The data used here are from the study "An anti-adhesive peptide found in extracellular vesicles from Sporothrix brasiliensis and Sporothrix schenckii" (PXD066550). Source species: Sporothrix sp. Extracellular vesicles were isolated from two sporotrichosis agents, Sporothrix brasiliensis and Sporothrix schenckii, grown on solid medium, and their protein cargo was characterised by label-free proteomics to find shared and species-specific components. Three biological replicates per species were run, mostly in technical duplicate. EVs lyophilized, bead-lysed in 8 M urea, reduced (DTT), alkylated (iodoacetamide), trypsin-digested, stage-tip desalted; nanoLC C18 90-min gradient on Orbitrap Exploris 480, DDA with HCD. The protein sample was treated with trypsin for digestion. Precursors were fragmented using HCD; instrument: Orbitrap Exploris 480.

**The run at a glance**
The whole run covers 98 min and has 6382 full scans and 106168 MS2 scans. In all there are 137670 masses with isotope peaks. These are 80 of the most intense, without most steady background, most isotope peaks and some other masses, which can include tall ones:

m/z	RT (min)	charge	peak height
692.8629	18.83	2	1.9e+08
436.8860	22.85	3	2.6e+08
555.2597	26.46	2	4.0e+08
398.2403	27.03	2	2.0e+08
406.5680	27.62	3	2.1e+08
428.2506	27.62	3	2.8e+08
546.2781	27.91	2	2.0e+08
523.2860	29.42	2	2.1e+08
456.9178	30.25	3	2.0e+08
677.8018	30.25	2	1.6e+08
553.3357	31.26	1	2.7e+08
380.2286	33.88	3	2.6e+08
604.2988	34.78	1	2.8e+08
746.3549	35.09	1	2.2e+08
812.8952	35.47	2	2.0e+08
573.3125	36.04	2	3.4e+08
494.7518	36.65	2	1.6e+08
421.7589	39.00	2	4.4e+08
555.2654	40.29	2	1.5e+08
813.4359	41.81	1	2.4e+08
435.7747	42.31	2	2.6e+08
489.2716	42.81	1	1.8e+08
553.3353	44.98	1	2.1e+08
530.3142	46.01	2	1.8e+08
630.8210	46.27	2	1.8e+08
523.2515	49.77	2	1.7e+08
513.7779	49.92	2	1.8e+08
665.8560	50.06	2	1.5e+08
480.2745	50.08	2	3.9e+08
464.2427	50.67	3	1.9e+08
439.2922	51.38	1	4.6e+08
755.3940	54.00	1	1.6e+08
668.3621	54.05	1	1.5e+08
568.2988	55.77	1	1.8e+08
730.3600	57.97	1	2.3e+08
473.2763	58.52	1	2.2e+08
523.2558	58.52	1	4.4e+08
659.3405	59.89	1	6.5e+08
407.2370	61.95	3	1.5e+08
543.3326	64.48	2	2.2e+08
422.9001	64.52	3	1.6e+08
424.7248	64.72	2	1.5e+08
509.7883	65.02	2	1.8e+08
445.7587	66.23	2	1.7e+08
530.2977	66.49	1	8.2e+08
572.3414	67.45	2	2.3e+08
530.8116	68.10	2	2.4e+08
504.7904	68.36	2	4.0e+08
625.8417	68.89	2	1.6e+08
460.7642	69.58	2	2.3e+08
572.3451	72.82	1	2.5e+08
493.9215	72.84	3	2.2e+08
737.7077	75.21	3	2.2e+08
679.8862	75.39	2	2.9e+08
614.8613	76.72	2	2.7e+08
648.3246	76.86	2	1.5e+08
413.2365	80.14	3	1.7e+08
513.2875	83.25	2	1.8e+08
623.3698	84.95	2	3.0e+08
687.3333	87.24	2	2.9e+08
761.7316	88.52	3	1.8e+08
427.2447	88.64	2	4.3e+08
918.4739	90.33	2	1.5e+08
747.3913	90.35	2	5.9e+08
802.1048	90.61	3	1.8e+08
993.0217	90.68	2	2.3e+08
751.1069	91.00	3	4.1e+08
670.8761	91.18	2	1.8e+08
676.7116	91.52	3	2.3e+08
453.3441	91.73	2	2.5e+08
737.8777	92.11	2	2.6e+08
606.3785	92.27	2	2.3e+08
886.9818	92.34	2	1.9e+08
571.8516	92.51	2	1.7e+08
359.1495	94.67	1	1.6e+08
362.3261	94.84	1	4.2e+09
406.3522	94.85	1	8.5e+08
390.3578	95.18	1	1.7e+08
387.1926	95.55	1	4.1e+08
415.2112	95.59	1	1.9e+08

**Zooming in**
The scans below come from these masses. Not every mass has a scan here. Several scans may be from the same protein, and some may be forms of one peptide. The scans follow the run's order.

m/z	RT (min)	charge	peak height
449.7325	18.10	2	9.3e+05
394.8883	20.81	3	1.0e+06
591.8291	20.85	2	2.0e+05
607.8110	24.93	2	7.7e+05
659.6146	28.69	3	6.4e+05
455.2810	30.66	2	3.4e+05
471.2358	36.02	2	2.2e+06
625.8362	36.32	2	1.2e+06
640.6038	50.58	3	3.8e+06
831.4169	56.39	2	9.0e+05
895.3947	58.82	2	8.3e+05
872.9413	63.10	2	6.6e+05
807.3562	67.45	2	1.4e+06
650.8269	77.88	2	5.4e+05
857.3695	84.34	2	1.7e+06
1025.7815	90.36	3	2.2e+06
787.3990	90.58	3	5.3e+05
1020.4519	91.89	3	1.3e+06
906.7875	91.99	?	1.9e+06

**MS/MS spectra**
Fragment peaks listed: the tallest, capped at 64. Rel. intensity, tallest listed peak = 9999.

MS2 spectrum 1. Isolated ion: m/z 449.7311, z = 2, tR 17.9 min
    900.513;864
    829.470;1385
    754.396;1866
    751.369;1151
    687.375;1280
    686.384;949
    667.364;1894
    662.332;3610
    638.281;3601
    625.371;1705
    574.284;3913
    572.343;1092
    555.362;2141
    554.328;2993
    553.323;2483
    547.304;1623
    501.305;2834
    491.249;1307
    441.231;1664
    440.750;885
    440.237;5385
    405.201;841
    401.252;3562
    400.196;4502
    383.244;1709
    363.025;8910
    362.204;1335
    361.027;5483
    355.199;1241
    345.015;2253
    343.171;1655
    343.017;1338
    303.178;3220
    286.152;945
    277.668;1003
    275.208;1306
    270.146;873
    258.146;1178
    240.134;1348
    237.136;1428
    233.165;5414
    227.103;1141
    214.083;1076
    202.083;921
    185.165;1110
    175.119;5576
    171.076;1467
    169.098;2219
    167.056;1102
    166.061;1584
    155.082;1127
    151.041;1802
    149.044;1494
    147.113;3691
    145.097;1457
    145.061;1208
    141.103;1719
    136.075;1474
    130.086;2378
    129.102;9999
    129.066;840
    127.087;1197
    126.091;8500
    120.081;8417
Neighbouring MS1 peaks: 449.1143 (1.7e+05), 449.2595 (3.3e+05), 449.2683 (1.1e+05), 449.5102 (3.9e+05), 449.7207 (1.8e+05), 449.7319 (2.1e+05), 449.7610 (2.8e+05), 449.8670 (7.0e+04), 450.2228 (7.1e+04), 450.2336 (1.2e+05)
Match: VHDMIQR
Assignment confidence: strong
Explained peaks:
    900.513;864 [n/a]
    829.470;1385 [n/a]
    754.396;1866 [n/a]
    751.369;1151 [n/a]
    687.375;1280 [n/a]
    686.384;949 [n/a]
    667.364;1894 [n/a]
    662.332;3610 [y5]
    638.281;3601 [n/a]
    625.371;1705 [n/a]
    574.284;3913 [n/a]
    572.343;1092 [n/a]
    555.362;2141 [n/a]
    554.328;2993 [n/a]
    553.323;2483 [n/a]
    547.304;1623 [y4]
    501.305;2834 [n/a]
    491.249;1307 [n/a]
    441.231;1664 [n/a]
    440.750;885 [n/a]
    440.237;5385 [n/a]
    405.201;841 [n/a]
    401.252;3562 [n/a]
    400.196;4502 [y6^2]
    383.244;1709 [n/a]
    363.025;8910 [n/a]
    362.204;1335 [n/a]
    361.027;5483 [n/a]
    355.199;1241 [n/a]
    345.015;2253 [n/a]
    343.171;1655 [n/a]
    343.017;1338 [n/a]
    303.178;3220 [y2]
    286.152;945 [y2-17]
    277.668;1003 [n/a]
    275.208;1306 [n/a]
    270.146;873 [n/a]
    258.146;1178 [n/a]
    240.134;1348 [n/a]
    237.136;1428 [b2]
    233.165;5414 [n/a]
    227.103;1141 [n/a]
    214.083;1076 [n/a]
    202.083;921 [n/a]
    185.165;1110 [n/a]
    175.119;5576 [y1]
    171.076;1467 [n/a]
    169.098;2219 [n/a]
    167.056;1102 [n/a]
    166.061;1584 [n/a]
    155.082;1127 [n/a]
    151.041;1802 [n/a]
    149.044;1494 [n/a]
    147.113;3691 [n/a]
    145.097;1457 [n/a]
    145.061;1208 [n/a]
    141.103;1719 [n/a]
    136.075;1474 [n/a]
    130.086;2378 [n/a]
    129.102;9999 [n/a]
    129.066;840 [n/a]
    127.087;1197 [n/a]
    126.091;8500 [n/a]
    120.081;8417 [n/a]

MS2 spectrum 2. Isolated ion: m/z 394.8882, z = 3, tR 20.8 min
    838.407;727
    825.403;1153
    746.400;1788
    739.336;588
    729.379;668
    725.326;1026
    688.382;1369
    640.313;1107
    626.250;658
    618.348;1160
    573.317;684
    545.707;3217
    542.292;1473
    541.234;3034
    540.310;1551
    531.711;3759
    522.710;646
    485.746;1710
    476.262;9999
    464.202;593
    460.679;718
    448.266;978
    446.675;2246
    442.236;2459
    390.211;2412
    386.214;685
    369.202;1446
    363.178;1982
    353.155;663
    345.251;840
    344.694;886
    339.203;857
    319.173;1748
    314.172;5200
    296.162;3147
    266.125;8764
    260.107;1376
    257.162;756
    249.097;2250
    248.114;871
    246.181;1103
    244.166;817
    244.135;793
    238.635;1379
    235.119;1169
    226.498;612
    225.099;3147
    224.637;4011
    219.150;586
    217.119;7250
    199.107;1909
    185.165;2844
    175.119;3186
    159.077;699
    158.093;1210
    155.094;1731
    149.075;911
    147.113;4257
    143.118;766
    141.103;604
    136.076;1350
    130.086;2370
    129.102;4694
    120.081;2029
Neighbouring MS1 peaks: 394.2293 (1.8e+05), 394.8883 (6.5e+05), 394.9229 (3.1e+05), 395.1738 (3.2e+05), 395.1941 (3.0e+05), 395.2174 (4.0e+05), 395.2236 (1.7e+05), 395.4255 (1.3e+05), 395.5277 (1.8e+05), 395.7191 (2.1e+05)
Match: VLSHQASDVVK
Assignment confidence: very strong
Explained peaks:
    838.407;727 [b8]
    825.403;1153 [n/a]
    746.400;1788 [y7]
    739.336;588 [n/a]
    729.379;668 [y7-17]
    725.326;1026 [n/a]
    688.382;1369 [n/a]
    640.313;1107 [n/a]
    626.250;658 [n/a]
    618.348;1160 [y6]
    573.317;684 [n/a]
    545.707;3217 [n/a]
    542.292;1473 [y10^2]
    541.234;3034 [n/a]
    540.310;1551 [n/a]
    531.711;3759 [n/a]
    522.710;646 [n/a]
    485.746;1710 [y9^2]
    476.262;9999 [n/a]
    464.202;593 [n/a]
    460.679;718 [n/a]
    448.266;978 [n/a]
    446.675;2246 [n/a]
    442.236;2459 [y8^2]
    390.211;2412 [n/a]
    386.214;685 [n/a]
    369.202;1446 [n/a]
    363.178;1982 [n/a]
    353.155;663 [n/a]
    345.251;840 [y3]
    344.694;886 [n/a]
    339.203;857 [n/a]
    319.173;1748 [n/a]
    314.172;5200 [n/a]
    296.162;3147 [n/a]
    266.125;8764 [n/a]
    260.107;1376 [n/a]
    257.162;756 [n/a]
    249.097;2250 [n/a]
    248.114;871 [n/a]
    246.181;1103 [y2]
    244.166;817 [n/a]
    244.135;793 [n/a]
    238.635;1379 [n/a]
    235.119;1169 [n/a]
    226.498;612 [n/a]
    225.099;3147 [n/a]
    224.637;4011 [n/a]
    219.150;586 [n/a]
    217.119;7250 [n/a]
    199.107;1909 [n/a]
    185.165;2844 [a2]
    175.119;3186 [n/a]
    159.077;699 [n/a]
    158.093;1210 [n/a]
    155.094;1731 [n/a]
    149.075;911 [n/a]
    147.113;4257 [y1]
    143.118;766 [n/a]
    141.103;604 [n/a]
    136.076;1350 [n/a]
    130.086;2370 [y1-17]
    129.102;4694 [y1-18]
    120.081;2029 [n/a]

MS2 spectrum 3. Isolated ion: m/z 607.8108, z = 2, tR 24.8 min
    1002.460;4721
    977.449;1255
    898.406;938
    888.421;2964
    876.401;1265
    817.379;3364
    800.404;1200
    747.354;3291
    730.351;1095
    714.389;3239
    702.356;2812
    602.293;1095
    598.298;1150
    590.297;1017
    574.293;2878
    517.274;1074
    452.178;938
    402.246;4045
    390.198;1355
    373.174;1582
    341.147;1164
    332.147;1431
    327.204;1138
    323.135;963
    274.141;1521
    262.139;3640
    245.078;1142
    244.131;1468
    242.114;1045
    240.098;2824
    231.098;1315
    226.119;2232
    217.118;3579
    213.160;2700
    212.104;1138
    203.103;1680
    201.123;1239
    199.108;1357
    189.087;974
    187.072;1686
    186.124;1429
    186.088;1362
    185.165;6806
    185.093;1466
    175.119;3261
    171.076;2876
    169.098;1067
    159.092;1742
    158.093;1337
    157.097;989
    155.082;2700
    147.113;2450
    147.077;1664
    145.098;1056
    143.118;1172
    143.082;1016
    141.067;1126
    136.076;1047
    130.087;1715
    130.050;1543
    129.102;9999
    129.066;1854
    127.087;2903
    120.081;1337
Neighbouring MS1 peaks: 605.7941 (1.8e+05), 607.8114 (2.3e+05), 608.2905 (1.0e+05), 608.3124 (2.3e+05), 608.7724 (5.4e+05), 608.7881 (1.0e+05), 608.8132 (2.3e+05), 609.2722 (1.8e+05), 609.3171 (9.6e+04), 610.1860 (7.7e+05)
Match: IVNADQGN[Deamidated]GGLR
Assignment confidence: very strong
Explained peaks:
    1002.460;4721 [y10]
    977.449;1255 [n/a]
    898.406;938 [n/a]
    888.421;2964 [y9]
    876.401;1265 [n/a]
    817.379;3364 [y8]
    800.404;1200 [n/a]
    747.354;3291 [n/a]
    730.351;1095 [n/a]
    714.389;3239 [n/a]
    702.356;2812 [y7]
    602.293;1095 [n/a]
    598.298;1150 [n/a]
    590.297;1017 [n/a]
    574.293;2878 [y6]
    517.274;1074 [y5]
    452.178;938 [n/a]
    402.246;4045 [y4]
    390.198;1355 [n/a]
    373.174;1582 [n/a]
    341.147;1164 [n/a]
    332.147;1431 [n/a]
    327.204;1138 [b3]
    323.135;963 [n/a]
    274.141;1521 [n/a]
    262.139;3640 [n/a]
    245.078;1142 [n/a]
    244.131;1468 [n/a]
    242.114;1045 [n/a]
    240.098;2824 [n/a]
    231.098;1315 [n/a]
    226.119;2232 [n/a]
    217.118;3579 [n/a]
    213.160;2700 [b2]
    212.104;1138 [n/a]
    203.103;1680 [n/a]
    201.123;1239 [n/a]
    199.108;1357 [n/a]
    189.087;974 [n/a]
    187.072;1686 [n/a]
    186.124;1429 [n/a]
    186.088;1362 [n/a]
    185.165;6806 [a2]
    185.093;1466 [n/a]
    175.119;3261 [y1]
    171.076;2876 [n/a]
    169.098;1067 [n/a]
    159.092;1742 [n/a]
    158.093;1337 [y1-17]
    157.097;989 [n/a]
    155.082;2700 [n/a]
    147.113;2450 [n/a]
    147.077;1664 [n/a]
    145.098;1056 [n/a]
    143.118;1172 [n/a]
    143.082;1016 [n/a]
    141.067;1126 [n/a]
    136.076;1047 [n/a]
    130.087;1715 [n/a]
    130.050;1543 [n/a]
    129.102;9999 [n/a]
    129.066;1854 [n/a]
    127.087;2903 [n/a]
    120.081;1337 [n/a]

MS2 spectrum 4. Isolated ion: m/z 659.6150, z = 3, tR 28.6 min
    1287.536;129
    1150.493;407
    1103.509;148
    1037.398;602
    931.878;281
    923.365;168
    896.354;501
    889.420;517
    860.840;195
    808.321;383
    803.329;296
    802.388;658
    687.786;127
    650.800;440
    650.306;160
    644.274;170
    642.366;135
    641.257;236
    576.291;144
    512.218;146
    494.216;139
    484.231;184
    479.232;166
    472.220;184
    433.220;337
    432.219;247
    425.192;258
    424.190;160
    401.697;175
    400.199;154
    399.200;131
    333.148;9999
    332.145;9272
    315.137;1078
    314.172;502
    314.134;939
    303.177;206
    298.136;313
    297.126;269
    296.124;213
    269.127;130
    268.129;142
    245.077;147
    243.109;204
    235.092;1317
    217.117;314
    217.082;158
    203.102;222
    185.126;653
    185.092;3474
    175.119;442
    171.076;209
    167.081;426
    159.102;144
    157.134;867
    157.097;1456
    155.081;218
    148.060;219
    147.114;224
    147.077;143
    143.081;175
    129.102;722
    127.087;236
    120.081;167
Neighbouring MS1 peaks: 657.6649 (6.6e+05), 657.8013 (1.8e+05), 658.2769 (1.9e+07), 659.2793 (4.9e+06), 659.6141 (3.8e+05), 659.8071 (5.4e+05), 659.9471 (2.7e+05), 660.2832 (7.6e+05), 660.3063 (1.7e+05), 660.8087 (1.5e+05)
Match: LAADC[Carbamidomethyl]ASHINDSC[Carbamidomethyl]EEQR isolated at M+1
Assignment confidence: strong
Explained peaks:
    1287.536;129 [y10]
    1150.493;407 [y9]
    1103.509;148 [n/a]
    1037.398;602 [y8]
    931.878;281 [y16^2]
    923.365;168 [y7]
    896.354;501 [y15^2]
    889.420;517 [n/a]
    860.840;195 [y14^2]
    808.321;383 [y6]
    803.329;296 [y13^2]
    802.388;658 [n/a]
    687.786;127 [y11^2]
    650.800;440 [n/a]
    650.306;160 [n/a]
    644.274;170 [y10^2]
    642.366;135 [n/a]
    641.257;236 [n/a]
    576.291;144 [n/a]
    512.218;146 [n/a]
    494.216;139 [n/a]
    484.231;184 [n/a]
    479.232;166 [n/a]
    472.220;184 [n/a]
    433.220;337 [n/a]
    432.219;247 [y3]
    425.192;258 [n/a]
    424.190;160 [n/a]
    401.697;175 [n/a]
    400.199;154 [n/a]
    399.200;131 [n/a]
    333.148;9999 [n/a]
    332.145;9272 [n/a]
    315.137;1078 [n/a]
    314.172;502 [n/a]
    314.134;939 [n/a]
    303.177;206 [y2]
    298.136;313 [n/a]
    297.126;269 [n/a]
    296.124;213 [n/a]
    269.127;130 [n/a]
    268.129;142 [n/a]
    245.077;147 [n/a]
    243.109;204 [n/a]
    235.092;1317 [n/a]
    217.117;314 [n/a]
    217.082;158 [n/a]
    203.102;222 [n/a]
    185.126;653 [b2]
    185.092;3474 [n/a]
    175.119;442 [y1]
    171.076;209 [n/a]
    167.081;426 [n/a]
    159.102;144 [n/a]
    157.134;867 [a2]
    157.097;1456 [n/a]
    155.081;218 [n/a]
    148.060;219 [n/a]
    147.114;224 [n/a]
    147.077;143 [n/a]
    143.081;175 [n/a]
    129.102;722 [n/a]
    127.087;236 [n/a]
    120.081;167 [n/a]

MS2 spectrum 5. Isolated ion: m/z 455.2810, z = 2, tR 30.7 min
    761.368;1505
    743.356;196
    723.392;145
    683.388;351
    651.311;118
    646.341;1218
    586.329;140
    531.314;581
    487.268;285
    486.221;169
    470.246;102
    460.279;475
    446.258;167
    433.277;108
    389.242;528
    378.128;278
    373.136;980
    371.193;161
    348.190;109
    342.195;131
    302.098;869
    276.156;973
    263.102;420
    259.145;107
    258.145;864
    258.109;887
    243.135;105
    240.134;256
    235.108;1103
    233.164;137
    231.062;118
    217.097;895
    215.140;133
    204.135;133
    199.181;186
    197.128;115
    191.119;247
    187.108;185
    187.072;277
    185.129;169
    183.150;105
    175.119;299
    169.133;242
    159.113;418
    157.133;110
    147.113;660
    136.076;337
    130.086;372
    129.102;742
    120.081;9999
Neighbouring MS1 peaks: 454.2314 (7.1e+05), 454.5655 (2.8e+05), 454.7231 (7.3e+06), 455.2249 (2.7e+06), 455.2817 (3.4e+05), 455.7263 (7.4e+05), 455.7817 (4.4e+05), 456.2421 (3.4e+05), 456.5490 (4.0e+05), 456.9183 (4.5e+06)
Match: IIPVSPQR
Assignment confidence: weak
Explained peaks:
    761.368;1505 [n/a]
    743.356;196 [n/a]
    723.392;145 [n/a]
    683.388;351 [y6]
    651.311;118 [n/a]
    646.341;1218 [n/a]
    586.329;140 [y5]
    531.314;581 [n/a]
    487.268;285 [y4]
    486.221;169 [n/a]
    470.246;102 [n/a]
    460.279;475 [n/a]
    446.258;167 [n/a]
    433.277;108 [n/a]
    389.242;528 [n/a]
    378.128;278 [n/a]
    373.136;980 [n/a]
    371.193;161 [n/a]
    348.190;109 [n/a]
    342.195;131 [y6^2]
    302.098;869 [n/a]
    276.156;973 [n/a]
    263.102;420 [n/a]
    259.145;107 [n/a]
    258.145;864 [n/a]
    258.109;887 [n/a]
    243.135;105 [n/a]
    240.134;256 [n/a]
    235.108;1103 [n/a]
    233.164;137 [n/a]
    231.062;118 [n/a]
    217.097;895 [n/a]
    215.140;133 [n/a]
    204.135;133 [n/a]
    199.181;186 [a2]
    197.128;115 [n/a]
    191.119;247 [n/a]
    187.108;185 [n/a]
    187.072;277 [n/a]
    185.129;169 [n/a]
    183.150;105 [n/a]
    175.119;299 [y1]
    169.133;242 [n/a]
    159.113;418 [n/a]
    157.133;110 [n/a]
    147.113;660 [n/a]
    136.076;337 [n/a]
    130.086;372 [n/a]
    129.102;742 [n/a]
    120.081;9999 [n/a]

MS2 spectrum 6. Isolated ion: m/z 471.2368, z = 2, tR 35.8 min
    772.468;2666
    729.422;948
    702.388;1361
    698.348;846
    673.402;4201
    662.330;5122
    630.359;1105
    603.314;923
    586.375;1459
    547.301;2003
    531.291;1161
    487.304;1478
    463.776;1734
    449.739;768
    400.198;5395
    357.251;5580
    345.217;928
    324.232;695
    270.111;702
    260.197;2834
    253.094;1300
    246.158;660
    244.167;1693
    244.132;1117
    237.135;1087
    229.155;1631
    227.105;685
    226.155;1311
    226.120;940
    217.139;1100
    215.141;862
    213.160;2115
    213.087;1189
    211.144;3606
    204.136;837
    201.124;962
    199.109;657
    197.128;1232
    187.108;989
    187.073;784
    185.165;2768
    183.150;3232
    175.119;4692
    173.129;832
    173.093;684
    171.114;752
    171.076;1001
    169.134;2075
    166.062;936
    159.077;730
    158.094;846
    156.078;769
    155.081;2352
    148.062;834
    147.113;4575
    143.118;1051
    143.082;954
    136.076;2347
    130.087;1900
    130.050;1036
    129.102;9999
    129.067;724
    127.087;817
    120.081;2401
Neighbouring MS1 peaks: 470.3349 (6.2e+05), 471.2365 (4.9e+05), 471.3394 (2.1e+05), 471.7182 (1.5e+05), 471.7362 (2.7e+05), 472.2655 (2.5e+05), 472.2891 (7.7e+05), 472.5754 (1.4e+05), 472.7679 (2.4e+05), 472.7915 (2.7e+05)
Relative to scan 1, this peptide measures about 43.01 Da heavier. The peaks in common include scan 1's y1, y4, y5 and y6^2.
Match: [Carbamyl]-VHDMIQR
Assignment confidence: strong
Explained peaks:
    772.468;2666 [n/a]
    729.422;948 [n/a]
    702.388;1361 [n/a]
    698.348;846 [n/a]
    673.402;4201 [n/a]
    662.330;5122 [y5]
    630.359;1105 [n/a]
    603.314;923 [n/a]
    586.375;1459 [n/a]
    547.301;2003 [y4]
    531.291;1161 [n/a]
    487.304;1478 [n/a]
    463.776;1734 [n/a]
    449.739;768 [n/a]
    400.198;5395 [y6^2]
    357.251;5580 [n/a]
    345.217;928 [n/a]
    324.232;695 [n/a]
    270.111;702 [n/a]
    260.197;2834 [n/a]
    253.094;1300 [n/a]
    246.158;660 [n/a]
    244.167;1693 [n/a]
    244.132;1117 [n/a]
    237.135;1087 [n/a]
    229.155;1631 [n/a]
    227.105;685 [n/a]
    226.155;1311 [n/a]
    226.120;940 [n/a]
    217.139;1100 [n/a]
    215.141;862 [n/a]
    213.160;2115 [n/a]
    213.087;1189 [n/a]
    211.144;3606 [n/a]
    204.136;837 [n/a]
    201.124;962 [n/a]
    199.109;657 [n/a]
    197.128;1232 [n/a]
    187.108;989 [n/a]
    187.073;784 [n/a]
    185.165;2768 [n/a]
    183.150;3232 [n/a]
    175.119;4692 [y1]
    173.129;832 [n/a]
    173.093;684 [n/a]
    171.114;752 [n/a]
    171.076;1001 [n/a]
    169.134;2075 [n/a]
    166.062;936 [n/a]
    159.077;730 [n/a]
    158.094;846 [y1-17]
    156.078;769 [n/a]
    155.081;2352 [n/a]
    148.062;834 [n/a]
    147.113;4575 [n/a]
    143.118;1051 [n/a]
    143.082;954 [b1]
    136.076;2347 [n/a]
    130.087;1900 [n/a]
    130.050;1036 [n/a]
    129.102;9999 [n/a]
    129.067;724 [n/a]
    127.087;817 [n/a]
    120.081;2401 [n/a]

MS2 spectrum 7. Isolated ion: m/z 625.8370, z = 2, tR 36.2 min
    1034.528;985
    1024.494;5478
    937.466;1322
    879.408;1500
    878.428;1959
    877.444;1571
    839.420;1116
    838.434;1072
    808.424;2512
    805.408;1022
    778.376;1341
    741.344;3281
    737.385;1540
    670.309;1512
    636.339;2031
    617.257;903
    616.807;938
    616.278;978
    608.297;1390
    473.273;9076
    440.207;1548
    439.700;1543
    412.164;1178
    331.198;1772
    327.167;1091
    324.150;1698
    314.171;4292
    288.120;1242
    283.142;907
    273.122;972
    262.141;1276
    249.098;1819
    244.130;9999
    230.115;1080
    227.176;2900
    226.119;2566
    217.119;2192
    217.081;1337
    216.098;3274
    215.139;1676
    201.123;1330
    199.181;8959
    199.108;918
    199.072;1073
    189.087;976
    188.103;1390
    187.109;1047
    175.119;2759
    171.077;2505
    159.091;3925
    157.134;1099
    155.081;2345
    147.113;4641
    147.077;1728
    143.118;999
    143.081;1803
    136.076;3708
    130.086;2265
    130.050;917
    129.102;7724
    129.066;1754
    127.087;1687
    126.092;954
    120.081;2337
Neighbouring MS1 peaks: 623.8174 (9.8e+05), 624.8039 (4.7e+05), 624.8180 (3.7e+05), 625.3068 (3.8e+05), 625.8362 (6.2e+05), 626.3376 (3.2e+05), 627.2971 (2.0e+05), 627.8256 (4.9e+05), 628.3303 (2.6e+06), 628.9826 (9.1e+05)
Match: ILSEATYPQTK
Assignment confidence: very strong
Explained peaks:
    1034.528;985 [n/a]
    1024.494;5478 [y9]
    937.466;1322 [y8]
    879.408;1500 [n/a]
    878.428;1959 [n/a]
    877.444;1571 [n/a]
    839.420;1116 [n/a]
    838.434;1072 [n/a]
    808.424;2512 [y7]
    805.408;1022 [n/a]
    778.376;1341 [n/a]
    741.344;3281 [n/a]
    737.385;1540 [y6]
    670.309;1512 [n/a]
    636.339;2031 [y5]
    617.257;903 [n/a]
    616.807;938 [n/a]
    616.278;978 [n/a]
    608.297;1390 [n/a]
    473.273;9076 [y4]
    440.207;1548 [n/a]
    439.700;1543 [n/a]
    412.164;1178 [n/a]
    331.198;1772 [n/a]
    327.167;1091 [internal PQT]
    324.150;1698 [n/a]
    314.171;4292 [n/a]
    288.120;1242 [internal SEA]
    283.142;907 [n/a]
    273.122;972 [n/a]
    262.141;1276 [n/a]
    249.098;1819 [n/a]
    244.130;9999 [n/a]
    230.115;1080 [n/a]
    227.176;2900 [b2]
    226.119;2566 [n/a]
    217.119;2192 [n/a]
    217.081;1337 [n/a]
    216.098;3274 [n/a]
    215.139;1676 [n/a]
    201.123;1330 [n/a]
    199.181;8959 [a2]
    199.108;918 [n/a]
    199.072;1073 [n/a]
    189.087;976 [n/a]
    188.103;1390 [n/a]
    187.109;1047 [n/a]
    175.119;2759 [n/a]
    171.077;2505 [n/a]
    159.091;3925 [n/a]
    157.134;1099 [n/a]
    155.081;2345 [n/a]
    147.113;4641 [y1]
    147.077;1728 [n/a]
    143.118;999 [n/a]
    143.081;1803 [n/a]
    136.076;3708 [Y immonium]
    130.086;2265 [y1-17]
    130.050;917 [n/a]
    129.102;7724 [y1-18]
    129.066;1754 [n/a]
    127.087;1687 [n/a]
    126.092;954 [n/a]
    120.081;2337 [n/a]
Another precursor seems to contribute: NTGVVFANDPSK, charge 2, m/z 624.82; its peaks: b2 216.098, b3 273.122, y3 331.198, y7 778.376, y8 877.444

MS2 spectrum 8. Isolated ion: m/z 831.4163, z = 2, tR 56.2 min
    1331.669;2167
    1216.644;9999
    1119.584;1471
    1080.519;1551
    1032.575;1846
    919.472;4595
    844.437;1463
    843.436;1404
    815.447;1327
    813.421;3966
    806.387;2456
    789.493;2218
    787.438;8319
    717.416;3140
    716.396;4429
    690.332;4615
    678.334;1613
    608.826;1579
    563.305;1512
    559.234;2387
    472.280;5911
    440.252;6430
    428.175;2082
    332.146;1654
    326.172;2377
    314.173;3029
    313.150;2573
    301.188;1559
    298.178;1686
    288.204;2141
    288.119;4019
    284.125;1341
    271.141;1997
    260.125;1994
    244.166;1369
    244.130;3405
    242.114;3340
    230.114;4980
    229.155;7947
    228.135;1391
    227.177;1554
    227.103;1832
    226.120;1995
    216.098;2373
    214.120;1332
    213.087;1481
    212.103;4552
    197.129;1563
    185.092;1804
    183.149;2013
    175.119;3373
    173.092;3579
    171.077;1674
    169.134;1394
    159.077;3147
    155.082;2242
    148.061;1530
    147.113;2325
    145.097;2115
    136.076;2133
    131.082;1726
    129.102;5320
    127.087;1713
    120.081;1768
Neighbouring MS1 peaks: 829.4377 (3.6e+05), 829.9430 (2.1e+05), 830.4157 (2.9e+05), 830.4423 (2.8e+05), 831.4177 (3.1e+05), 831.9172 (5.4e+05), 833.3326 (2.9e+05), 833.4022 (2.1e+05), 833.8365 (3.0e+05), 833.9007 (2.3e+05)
Match: SATADPSILQDSDTIK
Assignment confidence: very strong
Explained peaks:
    1331.669;2167 [y12]
    1216.644;9999 [y11]
    1119.584;1471 [y10]
    1080.519;1551 [n/a]
    1032.575;1846 [n/a]
    919.472;4595 [y8]
    844.437;1463 [n/a]
    843.436;1404 [n/a]
    815.447;1327 [n/a]
    813.421;3966 [n/a]
    806.387;2456 [y7]
    789.493;2218 [n/a]
    787.438;8319 [n/a]
    717.416;3140 [n/a]
    716.396;4429 [n/a]
    690.332;4615 [n/a]
    678.334;1613 [y6]
    608.826;1579 [y11^2]
    563.305;1512 [y5]
    559.234;2387 [n/a]
    472.280;5911 [n/a]
    440.252;6430 [n/a]
    428.175;2082 [b5-18]
    332.146;1654 [n/a]
    326.172;2377 [n/a]
    314.173;3029 [n/a]
    313.150;2573 [b4-18]
    301.188;1559 [n/a]
    298.178;1686 [internal PSI]
    288.204;2141 [n/a]
    288.119;4019 [internal TAD]
    284.125;1341 [internal ADP]
    271.141;1997 [n/a]
    260.125;1994 [b3]
    244.166;1369 [n/a]
    244.130;3405 [internal ATA]
    242.114;3340 [b3-18]
    230.114;4980 [n/a]
    229.155;7947 [n/a]
    228.135;1391 [n/a]
    227.177;1554 [n/a]
    227.103;1832 [n/a]
    226.120;1995 [internal ATA-18]
    216.098;2373 [n/a]
    214.120;1332 [n/a]
    213.087;1481 [n/a]
    212.103;4552 [n/a]
    197.129;1563 [n/a]
    185.092;1804 [n/a]
    183.149;2013 [n/a]
    175.119;3373 [n/a]
    173.092;3579 [n/a]
    171.077;1674 [n/a]
    169.134;1394 [n/a]
    159.077;3147 [b2]
    155.082;2242 [n/a]
    148.061;1530 [n/a]
    147.113;2325 [y1]
    145.097;2115 [n/a]
    136.076;2133 [n/a]
    131.082;1726 [a2]
    129.102;5320 [y1-18]
    127.087;1713 [n/a]
    120.081;1768 [n/a]

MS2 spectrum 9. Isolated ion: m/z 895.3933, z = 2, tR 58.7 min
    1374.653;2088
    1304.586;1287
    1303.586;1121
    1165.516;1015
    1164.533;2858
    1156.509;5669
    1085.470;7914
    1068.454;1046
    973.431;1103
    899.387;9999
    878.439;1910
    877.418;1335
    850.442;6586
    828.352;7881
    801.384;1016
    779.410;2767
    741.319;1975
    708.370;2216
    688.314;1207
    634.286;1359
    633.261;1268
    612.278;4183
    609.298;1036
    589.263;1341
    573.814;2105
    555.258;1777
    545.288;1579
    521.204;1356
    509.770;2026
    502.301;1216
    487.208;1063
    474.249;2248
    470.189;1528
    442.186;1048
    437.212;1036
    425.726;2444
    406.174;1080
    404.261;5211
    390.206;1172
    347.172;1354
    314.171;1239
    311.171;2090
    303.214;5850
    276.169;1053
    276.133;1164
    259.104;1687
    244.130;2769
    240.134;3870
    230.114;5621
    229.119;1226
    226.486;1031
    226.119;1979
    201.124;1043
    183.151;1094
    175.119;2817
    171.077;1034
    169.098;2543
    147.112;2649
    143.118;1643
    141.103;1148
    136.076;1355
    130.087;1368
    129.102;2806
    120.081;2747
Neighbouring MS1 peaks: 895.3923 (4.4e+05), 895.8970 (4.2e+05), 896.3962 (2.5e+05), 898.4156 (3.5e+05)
Match: LDSGNFAWASEGC[Trioxidation]TRK
Assignment confidence: strong
Explained peaks:
    1374.653;2088 [n/a]
    1304.586;1287 [y11 iso1]
    1303.586;1121 [y11]
    1165.516;1015 [n/a]
    1164.533;2858 [n/a]
    1156.509;5669 [y10]
    1085.470;7914 [y9]
    1068.454;1046 [y9-17]
    973.431;1103 [n/a]
    899.387;9999 [y8]
    878.439;1910 [n/a]
    877.418;1335 [n/a]
    850.442;6586 [n/a]
    828.352;7881 [y7]
    801.384;1016 [n/a]
    779.410;2767 [n/a]
    741.319;1975 [y6]
    708.370;2216 [n/a]
    688.314;1207 [n/a]
    634.286;1359 [b6]
    633.261;1268 [n/a]
    612.278;4183 [y5]
    609.298;1036 [n/a]
    589.263;1341 [n/a]
    573.814;2105 [n/a]
    555.258;1777 [y4]
    545.288;1579 [n/a]
    521.204;1356 [n/a]
    509.770;2026 [n/a]
    502.301;1216 [n/a]
    487.208;1063 [b5]
    474.249;2248 [n/a]
    470.189;1528 [b5-17]
    442.186;1048 [n/a]
    437.212;1036 [n/a]
    425.726;2444 [n/a]
    406.174;1080 [internal SGNF]
    404.261;5211 [y3]
    390.206;1172 [n/a]
    347.172;1354 [n/a]
    314.171;1239 [n/a]
    311.171;2090 [n/a]
    303.214;5850 [y2]
    276.169;1053 [n/a]
    276.133;1164 [n/a]
    259.104;1687 [internal SGN]
    244.130;2769 [n/a]
    240.134;3870 [n/a]
    230.114;5621 [n/a]
    229.119;1226 [b2]
    226.486;1031 [n/a]
    226.119;1979 [n/a]
    201.124;1043 [a2]
    183.151;1094 [n/a]
    175.119;2817 [n/a]
    171.077;1034 [n/a]
    169.098;2543 [n/a]
    147.112;2649 [y1]
    143.118;1643 [n/a]
    141.103;1148 [n/a]
    136.076;1355 [n/a]
    130.087;1368 [y1-17]
    129.102;2806 [y1-18]
    120.081;2747 [F immonium]

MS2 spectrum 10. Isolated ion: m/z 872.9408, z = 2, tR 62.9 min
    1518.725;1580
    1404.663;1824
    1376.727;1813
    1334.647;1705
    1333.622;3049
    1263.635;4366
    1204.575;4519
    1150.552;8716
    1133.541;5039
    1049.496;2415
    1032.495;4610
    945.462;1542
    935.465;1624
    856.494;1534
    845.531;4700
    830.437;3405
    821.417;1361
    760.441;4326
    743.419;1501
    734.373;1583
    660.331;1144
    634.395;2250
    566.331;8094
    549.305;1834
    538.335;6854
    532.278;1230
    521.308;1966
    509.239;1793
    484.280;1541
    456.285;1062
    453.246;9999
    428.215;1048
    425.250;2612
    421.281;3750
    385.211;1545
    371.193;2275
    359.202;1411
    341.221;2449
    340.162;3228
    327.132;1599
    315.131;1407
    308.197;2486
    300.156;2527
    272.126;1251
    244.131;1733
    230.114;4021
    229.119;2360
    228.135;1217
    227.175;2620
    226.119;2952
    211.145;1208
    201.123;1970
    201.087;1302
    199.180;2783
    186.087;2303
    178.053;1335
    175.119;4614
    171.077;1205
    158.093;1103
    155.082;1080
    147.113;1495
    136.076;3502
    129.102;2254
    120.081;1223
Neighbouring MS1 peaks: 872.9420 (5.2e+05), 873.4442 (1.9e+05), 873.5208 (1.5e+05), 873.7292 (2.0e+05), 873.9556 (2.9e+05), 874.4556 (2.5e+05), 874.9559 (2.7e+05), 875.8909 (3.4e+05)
Match: LLNAEATSDGIQLEDR
Assignment confidence: very strong
Explained peaks:
    1518.725;1580 [n/a]
    1404.663;1824 [y13]
    1376.727;1813 [n/a]
    1334.647;1705 [n/a]
    1333.622;3049 [y12]
    1263.635;4366 [n/a]
    1204.575;4519 [y11]
    1150.552;8716 [n/a]
    1133.541;5039 [y10]
    1049.496;2415 [n/a]
    1032.495;4610 [y9]
    945.462;1542 [y8]
    935.465;1624 [n/a]
    856.494;1534 [n/a]
    845.531;4700 [n/a]
    830.437;3405 [y7]
    821.417;1361 [n/a]
    760.441;4326 [n/a]
    743.419;1501 [n/a]
    734.373;1583 [n/a]
    660.331;1144 [y5]
    634.395;2250 [n/a]
    566.331;8094 [n/a]
    549.305;1834 [n/a]
    538.335;6854 [n/a]
    532.278;1230 [y4]
    521.308;1966 [n/a]
    509.239;1793 [n/a]
    484.280;1541 [internal IQLE]
    456.285;1062 [n/a]
    453.246;9999 [n/a]
    428.215;1048 [internal LNAE]
    425.250;2612 [n/a]
    421.281;3750 [n/a]
    385.211;1545 [n/a]
    371.193;2275 [internal QLE]
    359.202;1411 [n/a]
    341.221;2449 [b3]
    340.162;3228 [n/a]
    327.132;1599 [n/a]
    315.131;1407 [internal NAE]
    308.197;2486 [n/a]
    300.156;2527 [n/a]
    272.126;1251 [internal AEA]
    244.131;1733 [n/a]
    230.114;4021 [n/a]
    229.119;2360 [n/a]
    228.135;1217 [n/a]
    227.175;2620 [b2]
    226.119;2952 [n/a]
    211.145;1208 [n/a]
    201.123;1970 [n/a]
    201.087;1302 [n/a]
    199.180;2783 [a2]
    186.087;2303 [n/a]
    178.053;1335 [n/a]
    175.119;4614 [y1]
    171.077;1205 [n/a]
    158.093;1103 [y1-17]
    155.082;1080 [n/a]
    147.113;1495 [n/a]
    136.076;3502 [n/a]
    129.102;2254 [n/a]
    120.081;1223 [n/a]

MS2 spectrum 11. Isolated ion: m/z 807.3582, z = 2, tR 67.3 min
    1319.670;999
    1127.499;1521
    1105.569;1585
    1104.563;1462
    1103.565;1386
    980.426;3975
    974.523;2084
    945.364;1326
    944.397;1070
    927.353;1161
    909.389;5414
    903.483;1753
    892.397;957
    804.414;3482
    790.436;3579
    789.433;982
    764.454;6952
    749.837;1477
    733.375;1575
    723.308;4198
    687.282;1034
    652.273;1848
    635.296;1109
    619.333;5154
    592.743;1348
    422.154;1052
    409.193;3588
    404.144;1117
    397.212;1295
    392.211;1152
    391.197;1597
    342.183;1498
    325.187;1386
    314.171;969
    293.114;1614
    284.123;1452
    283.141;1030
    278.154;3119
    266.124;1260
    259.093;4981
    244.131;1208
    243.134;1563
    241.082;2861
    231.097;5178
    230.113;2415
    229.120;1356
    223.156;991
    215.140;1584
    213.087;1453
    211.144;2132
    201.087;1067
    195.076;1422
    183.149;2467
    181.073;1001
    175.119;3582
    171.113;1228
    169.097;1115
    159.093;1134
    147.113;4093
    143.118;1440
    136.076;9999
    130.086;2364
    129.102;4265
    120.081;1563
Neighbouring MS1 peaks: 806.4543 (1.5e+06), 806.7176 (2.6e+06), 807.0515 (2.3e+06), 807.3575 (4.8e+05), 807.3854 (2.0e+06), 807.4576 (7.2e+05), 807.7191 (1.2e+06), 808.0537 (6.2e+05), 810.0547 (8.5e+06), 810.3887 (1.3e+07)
Compared with scan 9, this peptide measures about 176.07 Da lighter. The peaks in common include scan 9's b2. Shifted by that mass: that scan's y7 to 652.273 (y6 here), y8 to 723.308 (y7 here), y9 to 909.389 (y8 here), y10 to 980.426 (y9 here), y11 to 1127.499 (y10 here).
Match: LDSGNFAWASEGCTR
Assignment confidence: very strong
Explained peaks:
    1319.670;999 [n/a]
    1127.499;1521 [y10]
    1105.569;1585 [n/a]
    1104.563;1462 [n/a]
    1103.565;1386 [n/a]
    980.426;3975 [y9]
    974.523;2084 [n/a]
    945.364;1326 [n/a]
    944.397;1070 [n/a]
    927.353;1161 [n/a]
    909.389;5414 [y8]
    903.483;1753 [n/a]
    892.397;957 [n/a]
    804.414;3482 [n/a]
    790.436;3579 [n/a]
    789.433;982 [n/a]
    764.454;6952 [n/a]
    749.837;1477 [n/a]
    733.375;1575 [n/a]
    723.308;4198 [y7]
    687.282;1034 [n/a]
    652.273;1848 [y6]
    635.296;1109 [n/a]
    619.333;5154 [n/a]
    592.743;1348 [n/a]
    422.154;1052 [n/a]
    409.193;3588 [n/a]
    404.144;1117 [n/a]
    397.212;1295 [n/a]
    392.211;1152 [n/a]
    391.197;1597 [n/a]
    342.183;1498 [n/a]
    325.187;1386 [n/a]
    314.171;969 [n/a]
    293.114;1614 [n/a]
    284.123;1452 [n/a]
    283.141;1030 [n/a]
    278.154;3119 [n/a]
    266.124;1260 [n/a]
    259.093;4981 [n/a]
    244.131;1208 [n/a]
    243.134;1563 [n/a]
    241.082;2861 [n/a]
    231.097;5178 [n/a]
    230.113;2415 [n/a]
    229.120;1356 [b2]
    223.156;991 [n/a]
    215.140;1584 [n/a]
    213.087;1453 [n/a]
    211.144;2132 [n/a]
    201.087;1067 [n/a]
    195.076;1422 [n/a]
    183.149;2467 [n/a]
    181.073;1001 [n/a]
    175.119;3582 [y1]
    171.113;1228 [n/a]
    169.097;1115 [n/a]
    159.093;1134 [W immonium]
    147.113;4093 [n/a]
    143.118;1440 [n/a]
    136.076;9999 [n/a]
    130.086;2364 [n/a]
    129.102;4265 [n/a]
    120.081;1563 [F immonium]

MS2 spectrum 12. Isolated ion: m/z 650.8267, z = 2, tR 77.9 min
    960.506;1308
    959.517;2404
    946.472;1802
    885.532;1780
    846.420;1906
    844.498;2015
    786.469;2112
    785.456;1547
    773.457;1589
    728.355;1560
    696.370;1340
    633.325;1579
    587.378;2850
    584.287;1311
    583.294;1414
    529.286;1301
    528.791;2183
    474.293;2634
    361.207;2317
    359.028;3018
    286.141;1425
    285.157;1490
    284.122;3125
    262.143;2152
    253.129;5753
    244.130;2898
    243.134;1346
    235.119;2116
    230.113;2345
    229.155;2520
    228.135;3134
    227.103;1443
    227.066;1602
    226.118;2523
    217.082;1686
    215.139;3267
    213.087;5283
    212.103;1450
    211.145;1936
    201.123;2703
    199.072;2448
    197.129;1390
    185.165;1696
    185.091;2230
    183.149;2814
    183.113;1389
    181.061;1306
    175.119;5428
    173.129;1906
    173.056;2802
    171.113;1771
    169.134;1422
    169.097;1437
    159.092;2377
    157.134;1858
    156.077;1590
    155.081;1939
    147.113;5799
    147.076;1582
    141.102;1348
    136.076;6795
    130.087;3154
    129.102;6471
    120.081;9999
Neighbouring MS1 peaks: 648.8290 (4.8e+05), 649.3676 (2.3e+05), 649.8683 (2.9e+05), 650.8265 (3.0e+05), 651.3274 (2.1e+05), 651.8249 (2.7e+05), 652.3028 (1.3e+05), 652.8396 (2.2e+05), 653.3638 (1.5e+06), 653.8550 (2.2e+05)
Match: EDPDAWLIVDK
Assignment confidence: very strong
Explained peaks:
    960.506;1308 [n/a]
    959.517;2404 [y8]
    946.472;1802 [n/a]
    885.532;1780 [n/a]
    846.420;1906 [n/a]
    844.498;2015 [y7]
    786.469;2112 [n/a]
    785.456;1547 [n/a]
    773.457;1589 [y6]
    728.355;1560 [n/a]
    696.370;1340 [internal PDAWLI]
    633.325;1579 [n/a]
    587.378;2850 [y5]
    584.287;1311 [n/a]
    583.294;1414 [n/a]
    529.286;1301 [n/a]
    528.791;2183 [y9^2]
    474.293;2634 [y4]
    361.207;2317 [y3]
    359.028;3018 [n/a]
    286.141;1425 [n/a]
    285.157;1490 [n/a]
    284.122;3125 [internal PDA]
    262.143;2152 [y2]
    253.129;5753 [n/a]
    244.130;2898 [y2-18]
    243.134;1346 [n/a]
    235.119;2116 [n/a]
    230.113;2345 [n/a]
    229.155;2520 [n/a]
    228.135;3134 [n/a]
    227.103;1443 [n/a]
    227.066;1602 [b2-18]
    226.118;2523 [n/a]
    217.082;1686 [a2]
    215.139;3267 [n/a]
    213.087;5283 [n/a]
    212.103;1450 [n/a]
    211.145;1936 [n/a]
    201.123;2703 [n/a]
    199.072;2448 [n/a]
    197.129;1390 [n/a]
    185.165;1696 [n/a]
    185.091;2230 [n/a]
    183.149;2814 [n/a]
    183.113;1389 [n/a]
    181.061;1306 [n/a]
    175.119;5428 [n/a]
    173.129;1906 [n/a]
    173.056;2802 [n/a]
    171.113;1771 [n/a]
    169.134;1422 [n/a]
    169.097;1437 [n/a]
    159.092;2377 [W immonium]
    157.134;1858 [n/a]
    156.077;1590 [n/a]
    155.081;1939 [n/a]
    147.113;5799 [y1]
    147.076;1582 [n/a]
    141.102;1348 [n/a]
    136.076;6795 [n/a]
    130.087;3154 [y1-17]
    129.102;6471 [y1-18]
    120.081;9999 [n/a]

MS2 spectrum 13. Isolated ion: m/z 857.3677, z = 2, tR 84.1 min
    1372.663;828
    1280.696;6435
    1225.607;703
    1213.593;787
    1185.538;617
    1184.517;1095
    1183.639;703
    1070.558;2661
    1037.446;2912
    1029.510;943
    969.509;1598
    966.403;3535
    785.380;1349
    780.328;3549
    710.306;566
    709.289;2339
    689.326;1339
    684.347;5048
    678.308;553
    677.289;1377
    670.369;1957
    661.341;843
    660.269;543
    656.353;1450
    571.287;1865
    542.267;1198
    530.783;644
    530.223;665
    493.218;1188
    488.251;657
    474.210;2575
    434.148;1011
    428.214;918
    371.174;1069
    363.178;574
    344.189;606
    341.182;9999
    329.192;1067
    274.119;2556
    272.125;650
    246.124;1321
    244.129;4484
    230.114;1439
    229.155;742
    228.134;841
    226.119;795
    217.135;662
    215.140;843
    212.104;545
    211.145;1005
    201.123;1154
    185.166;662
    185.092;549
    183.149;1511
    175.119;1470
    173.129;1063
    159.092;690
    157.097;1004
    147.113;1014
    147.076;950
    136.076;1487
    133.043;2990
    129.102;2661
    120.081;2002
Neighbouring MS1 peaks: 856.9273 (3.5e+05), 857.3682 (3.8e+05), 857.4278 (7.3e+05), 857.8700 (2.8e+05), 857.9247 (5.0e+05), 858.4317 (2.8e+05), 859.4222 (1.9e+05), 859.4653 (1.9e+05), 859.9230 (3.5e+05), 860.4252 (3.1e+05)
Match: [Carbamyl]-LDSGNFAWASEGC[Carbamidomethyl]TR
Assignment confidence: strong
Explained peaks:
    1372.663;828 [n/a]
    1280.696;6435 [n/a]
    1225.607;703 [n/a]
    1213.593;787 [n/a]
    1185.538;617 [n/a]
    1184.517;1095 [y10]
    1183.639;703 [n/a]
    1070.558;2661 [n/a]
    1037.446;2912 [y9]
    1029.510;943 [n/a]
    969.509;1598 [n/a]
    966.403;3535 [y8]
    785.380;1349 [n/a]
    780.328;3549 [y7]
    710.306;566 [n/a]
    709.289;2339 [y6]
    689.326;1339 [n/a]
    684.347;5048 [n/a]
    678.308;553 [n/a]
    677.289;1377 [b6]
    670.369;1957 [n/a]
    661.341;843 [n/a]
    660.269;543 [b6-17]
    656.353;1450 [n/a]
    571.287;1865 [n/a]
    542.267;1198 [n/a]
    530.783;644 [n/a]
    530.223;665 [b5]
    493.218;1188 [y4]
    488.251;657 [n/a]
    474.210;2575 [n/a]
    434.148;1011 [n/a]
    428.214;918 [n/a]
    371.174;1069 [n/a]
    363.178;574 [n/a]
    344.189;606 [n/a]
    341.182;9999 [n/a]
    329.192;1067 [n/a]
    274.119;2556 [n/a]
    272.125;650 [b2]
    246.124;1321 [n/a]
    244.129;4484 [a2]
    230.114;1439 [n/a]
    229.155;742 [n/a]
    228.134;841 [n/a]
    226.119;795 [n/a]
    217.135;662 [n/a]
    215.140;843 [n/a]
    212.104;545 [n/a]
    211.145;1005 [n/a]
    201.123;1154 [n/a]
    185.166;662 [n/a]
    185.092;549 [n/a]
    183.149;1511 [n/a]
    175.119;1470 [y1]
    173.129;1063 [n/a]
    159.092;690 [W immonium]
    157.097;1004 [b1]
    147.113;1014 [n/a]
    147.076;950 [n/a]
    136.076;1487 [n/a]
    133.043;2990 [C(cam) immonium]
    129.102;2661 [a1]
    120.081;2002 [F immonium]

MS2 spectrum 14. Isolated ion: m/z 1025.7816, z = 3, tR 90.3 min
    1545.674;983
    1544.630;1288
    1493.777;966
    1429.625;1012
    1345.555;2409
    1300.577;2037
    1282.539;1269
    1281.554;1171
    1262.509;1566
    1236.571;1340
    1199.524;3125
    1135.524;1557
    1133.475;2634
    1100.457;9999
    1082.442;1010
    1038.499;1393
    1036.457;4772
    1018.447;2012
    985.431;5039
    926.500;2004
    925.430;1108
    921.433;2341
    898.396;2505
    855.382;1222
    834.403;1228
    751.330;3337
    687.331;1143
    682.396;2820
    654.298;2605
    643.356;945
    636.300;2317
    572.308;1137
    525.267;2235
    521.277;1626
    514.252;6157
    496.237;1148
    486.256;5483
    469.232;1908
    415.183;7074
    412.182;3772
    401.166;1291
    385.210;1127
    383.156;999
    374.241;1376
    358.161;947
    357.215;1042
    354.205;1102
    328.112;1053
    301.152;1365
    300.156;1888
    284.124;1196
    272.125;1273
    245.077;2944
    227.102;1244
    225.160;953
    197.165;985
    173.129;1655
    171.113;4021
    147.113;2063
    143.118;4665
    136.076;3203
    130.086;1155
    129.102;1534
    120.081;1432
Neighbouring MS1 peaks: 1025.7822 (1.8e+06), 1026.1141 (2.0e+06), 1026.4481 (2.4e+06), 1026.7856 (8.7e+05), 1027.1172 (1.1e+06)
Match: GLEDVPEGQIESNYDETVDSFDDM[Oxidation]NLK
Assignment confidence: very strong
Explained peaks:
    1545.674;983 [n/a]
    1544.630;1288 [y13]
    1493.777;966 [n/a]
    1429.625;1012 [y12]
    1345.555;2409 [n/a]
    1300.577;2037 [y11]
    1282.539;1269 [n/a]
    1281.554;1171 [y22^2]
    1262.509;1566 [n/a]
    1236.571;1340 [b12-18]
    1199.524;3125 [y10]
    1135.524;1557 [y10-64]
    1133.475;2634 [n/a]
    1100.457;9999 [y9]
    1082.442;1010 [y9-18]
    1038.499;1393 [b10]
    1036.457;4772 [y9-64]
    1018.447;2012 [n/a]
    985.431;5039 [y8]
    926.500;2004 [n/a]
    925.430;1108 [b9]
    921.433;2341 [y8-64]
    898.396;2505 [y7]
    855.382;1222 [n/a]
    834.403;1228 [y7-64]
    751.330;3337 [y6]
    687.331;1143 [y6-64]
    682.396;2820 [n/a]
    654.298;2605 [n/a]
    643.356;945 [n/a]
    636.300;2317 [y5]
    572.308;1137 [y5-64]
    525.267;2235 [internal PEGQI]
    521.277;1626 [y4]
    514.252;6157 [b5]
    496.237;1148 [b5-18]
    486.256;5483 [a5]
    469.232;1908 [n/a]
    415.183;7074 [b4]
    412.182;3772 [internal PEGQ]
    401.166;1291 [n/a]
    385.210;1127 [n/a]
    383.156;999 [n/a]
    374.241;1376 [y3]
    358.161;947 [internal LED]
    357.215;1042 [y3-17]
    354.205;1102 [n/a]
    328.112;1053 [n/a]
    301.152;1365 [n/a]
    300.156;1888 [b3]
    284.124;1196 [internal PEG]
    272.125;1273 [n/a]
    245.077;2944 [internal ED]
    227.102;1244 [internal PE]
    225.160;953 [n/a]
    197.165;985 [n/a]
    173.129;1655 [n/a]
    171.113;4021 [b2]
    147.113;2063 [y1]
    143.118;4665 [a2]
    136.076;3203 [Y immonium]
    130.086;1155 [y1-17]
    129.102;1534 [y1-18]
    120.081;1432 [F immonium]

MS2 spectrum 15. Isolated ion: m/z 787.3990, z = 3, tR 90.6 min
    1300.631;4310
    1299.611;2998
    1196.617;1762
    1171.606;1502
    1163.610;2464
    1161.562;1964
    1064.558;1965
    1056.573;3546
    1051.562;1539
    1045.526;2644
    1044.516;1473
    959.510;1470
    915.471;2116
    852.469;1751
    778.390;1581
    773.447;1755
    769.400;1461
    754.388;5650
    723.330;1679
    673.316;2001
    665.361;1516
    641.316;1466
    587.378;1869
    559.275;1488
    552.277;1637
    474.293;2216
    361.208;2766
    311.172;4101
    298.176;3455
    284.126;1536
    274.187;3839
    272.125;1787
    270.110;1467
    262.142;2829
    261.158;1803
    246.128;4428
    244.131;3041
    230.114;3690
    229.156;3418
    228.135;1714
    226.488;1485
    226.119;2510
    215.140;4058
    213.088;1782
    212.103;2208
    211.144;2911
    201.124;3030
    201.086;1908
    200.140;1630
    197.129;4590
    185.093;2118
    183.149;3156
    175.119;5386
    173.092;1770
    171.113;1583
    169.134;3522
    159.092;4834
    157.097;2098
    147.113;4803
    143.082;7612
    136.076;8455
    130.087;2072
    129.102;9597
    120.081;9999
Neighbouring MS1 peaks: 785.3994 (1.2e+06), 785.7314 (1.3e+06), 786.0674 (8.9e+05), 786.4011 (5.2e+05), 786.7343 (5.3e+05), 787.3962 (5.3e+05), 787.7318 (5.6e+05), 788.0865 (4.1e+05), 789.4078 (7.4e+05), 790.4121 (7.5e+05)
Compared with scan 12, this peptide measures about 1059.54 Da heavier. Recurring here: scan 12's y1, y2, y3, y4, y5, y6 and y8.
Match: AAESALNQFKEDPDAWLIVDK
Assignment confidence: very strong
Explained peaks:
    1300.631;4310 [y11]
    1299.611;2998 [n/a]
    1196.617;1762 [n/a]
    1171.606;1502 [y10]
    1163.610;2464 [n/a]
    1161.562;1964 [n/a]
    1064.558;1965 [n/a]
    1056.573;3546 [y9]
    1051.562;1539 [n/a]
    1045.526;2644 [n/a]
    1044.516;1473 [n/a]
    959.510;1470 [y8]
    915.471;2116 [n/a]
    852.469;1751 [n/a]
    778.390;1581 [n/a]
    773.447;1755 [y6]
    769.400;1461 [n/a]
    754.388;5650 [n/a]
    723.330;1679 [n/a]
    673.316;2001 [n/a]
    665.361;1516 [n/a]
    641.316;1466 [n/a]
    587.378;1869 [y5]
    559.275;1488 [n/a]
    552.277;1637 [n/a]
    474.293;2216 [y4]
    361.208;2766 [y3]
    311.172;4101 [n/a]
    298.176;3455 [n/a]
    284.126;1536 [internal PDA]
    274.187;3839 [n/a]
    272.125;1787 [b3]
    270.110;1467 [n/a]
    262.142;2829 [y2]
    261.158;1803 [n/a]
    246.128;4428 [n/a]
    244.131;3041 [a3]
    230.114;3690 [n/a]
    229.156;3418 [n/a]
    228.135;1714 [n/a]
    226.488;1485 [n/a]
    226.119;2510 [n/a]
    215.140;4058 [n/a]
    213.088;1782 [n/a]
    212.103;2208 [n/a]
    211.144;2911 [n/a]
    201.124;3030 [n/a]
    201.086;1908 [n/a]
    200.140;1630 [n/a]
    197.129;4590 [n/a]
    185.093;2118 [n/a]
    183.149;3156 [n/a]
    175.119;5386 [n/a]
    173.092;1770 [n/a]
    171.113;1583 [n/a]
    169.134;3522 [n/a]
    159.092;4834 [W immonium]
    157.097;2098 [n/a]
    147.113;4803 [y1]
    143.082;7612 [b2]
    136.076;8455 [n/a]
    130.087;2072 [y1-17]
    129.102;9597 [y1-18]
    120.081;9999 [F immonium]

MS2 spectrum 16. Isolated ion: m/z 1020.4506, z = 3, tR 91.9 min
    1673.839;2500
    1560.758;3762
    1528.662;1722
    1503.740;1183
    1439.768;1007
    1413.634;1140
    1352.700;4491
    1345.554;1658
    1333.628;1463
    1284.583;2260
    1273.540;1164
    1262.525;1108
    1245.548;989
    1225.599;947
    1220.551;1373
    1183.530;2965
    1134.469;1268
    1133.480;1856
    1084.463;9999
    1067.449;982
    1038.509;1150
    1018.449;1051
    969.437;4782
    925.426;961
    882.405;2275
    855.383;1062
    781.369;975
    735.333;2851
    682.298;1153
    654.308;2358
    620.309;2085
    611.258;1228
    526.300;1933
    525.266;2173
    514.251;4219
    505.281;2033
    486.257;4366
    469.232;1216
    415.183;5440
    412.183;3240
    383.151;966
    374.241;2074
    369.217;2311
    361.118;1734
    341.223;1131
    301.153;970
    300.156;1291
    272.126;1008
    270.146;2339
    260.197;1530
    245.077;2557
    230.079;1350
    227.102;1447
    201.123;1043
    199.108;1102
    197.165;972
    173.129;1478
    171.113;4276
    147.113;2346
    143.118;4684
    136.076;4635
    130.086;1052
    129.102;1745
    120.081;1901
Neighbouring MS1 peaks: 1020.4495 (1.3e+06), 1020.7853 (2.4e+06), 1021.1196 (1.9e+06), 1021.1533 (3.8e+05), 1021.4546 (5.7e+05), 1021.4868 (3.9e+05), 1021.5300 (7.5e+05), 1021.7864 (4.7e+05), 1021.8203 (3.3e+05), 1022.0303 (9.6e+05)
Compared with scan 14, the neutral mass is about 15.99 Da lighter. Shared peaks include scan 14's b2, b3, b4, b5, b9, b10, y1 and y3. Shifted by that mass: scan 14's y4 to 505.281, y5 to 620.309, y6 to 735.333, y7 to 882.405, y8 to 969.437.
Match: GLEDVPEGQIESNYDETVDSFDDMNLK
Assignment confidence: very strong
Explained peaks:
    1673.839;2500 [n/a]
    1560.758;3762 [n/a]
    1528.662;1722 [y13]
    1503.740;1183 [n/a]
    1439.768;1007 [n/a]
    1413.634;1140 [y12]
    1352.700;4491 [n/a]
    1345.554;1658 [n/a]
    1333.628;1463 [n/a]
    1284.583;2260 [y11]
    1273.540;1164 [y22^2]
    1262.525;1108 [n/a]
    1245.548;989 [n/a]
    1225.599;947 [n/a]
    1220.551;1373 [n/a]
    1183.530;2965 [y10]
    1134.469;1268 [n/a]
    1133.480;1856 [n/a]
    1084.463;9999 [y9]
    1067.449;982 [n/a]
    1038.509;1150 [b10]
    1018.449;1051 [n/a]
    969.437;4782 [y8]
    925.426;961 [b9]
    882.405;2275 [y7]
    855.383;1062 [n/a]
    781.369;975 [n/a]
    735.333;2851 [y6]
    682.298;1153 [n/a]
    654.308;2358 [internal PEGQIE]
    620.309;2085 [y5]
    611.258;1228 [n/a]
    526.300;1933 [n/a]
    525.266;2173 [internal PEGQI]
    514.251;4219 [b5]
    505.281;2033 [y4]
    486.257;4366 [a5]
    469.232;1216 [n/a]
    415.183;5440 [b4]
    412.183;3240 [internal PEGQ]
    383.151;966 [n/a]
    374.241;2074 [y3]
    369.217;2311 [n/a]
    361.118;1734 [internal DMN]
    341.223;1131 [n/a]
    301.153;970 [n/a]
    300.156;1291 [b3]
    272.126;1008 [n/a]
    270.146;2339 [n/a]
    260.197;1530 [y2]
    245.077;2557 [internal ED]
    230.079;1350 [n/a]
    227.102;1447 [internal PE]
    201.123;1043 [internal TV]
    199.108;1102 [internal PE-28]
    197.165;972 [n/a]
    173.129;1478 [internal TV-28]
    171.113;4276 [b2]
    147.113;2346 [y1]
    143.118;4684 [a2]
    136.076;4635 [Y immonium]
    130.086;1052 [y1-17]
    129.102;1745 [y1-18]
    120.081;1901 [F immonium]

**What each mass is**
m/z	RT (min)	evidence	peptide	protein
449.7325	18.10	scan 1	VHDMIQR	TIF1
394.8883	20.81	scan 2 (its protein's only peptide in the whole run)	VLSHQASDVVK	ADE13 (rests on one peptide)
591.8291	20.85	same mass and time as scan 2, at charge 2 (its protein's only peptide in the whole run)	VLSHQASDVVK	ADE13 (rests on one peptide)
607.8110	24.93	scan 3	IVNADQGN[Deamidated]GGLR	TPS3
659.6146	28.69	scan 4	LAADC[Carbamidomethyl]ASHINDSC[Carbamidomethyl]EEQR isolated at M+1	TPS3
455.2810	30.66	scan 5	IIPVSPQR (uncertain)	TPS3, if the peptide is right
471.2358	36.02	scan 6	[Carbamyl]-VHDMIQR	TIF1
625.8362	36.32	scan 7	ILSEATYPQTK	CRM1
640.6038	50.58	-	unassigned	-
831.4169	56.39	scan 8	SATADPSILQDSDTIK	CRM1
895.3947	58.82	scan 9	LDSGNFAWASEGC[Trioxidation]TRK	RPS8A
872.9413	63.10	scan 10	LLNAEATSDGIQLEDR	TPS3
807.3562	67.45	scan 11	LDSGNFAWASEGCTR	RPS8A
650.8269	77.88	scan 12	EDPDAWLIVDK	CRM1
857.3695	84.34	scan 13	[Carbamyl]-LDSGNFAWASEGC[Carbamidomethyl]TR	RPS8A
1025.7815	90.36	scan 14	GLEDVPEGQIESNYDETVDSFDDM[Oxidation]NLK	TIF1
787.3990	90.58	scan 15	AAESALNQFKEDPDAWLIVDK	CRM1
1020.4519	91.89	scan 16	GLEDVPEGQIESNYDETVDSFDDMNLK	TIF1
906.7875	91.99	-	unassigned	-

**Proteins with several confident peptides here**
- Scans 1, 6, 14 and 16: 2 peptides of ATP-dependent RNA helicase eIF4A (TIF1, A0ABP0D1F0, Sporothrix eucalyptigena). These scans cover residues 6-32 and 153-159 of its 397 residues.
- Scans 3, 4 and 10: 3 peptides of Trehalose-6-P synthase/phosphatase complex subunit (TPS3, A0ABP0CSE7, Sporothrix eucalyptigena). These scans cover residues 198-209, 398-413 and 821-837 of its 956 residues. Scan 5 may belong here too.
- Scans 7, 8, 12 and 15: 4 peptides of Karyopherin transporter (CRM1, A0ABP0C9X3, Sporothrix eucalyptigena). These scans cover residues 25-56 and 669-684 of its 1079 residues.
- Scans 9, 11 and 13: 2 peptides of 40S ribosomal protein S8 (RPS8A, A0ABP0CCV2, Sporothrix eucalyptigena). These scans cover residues 60-75 of its 202 residues.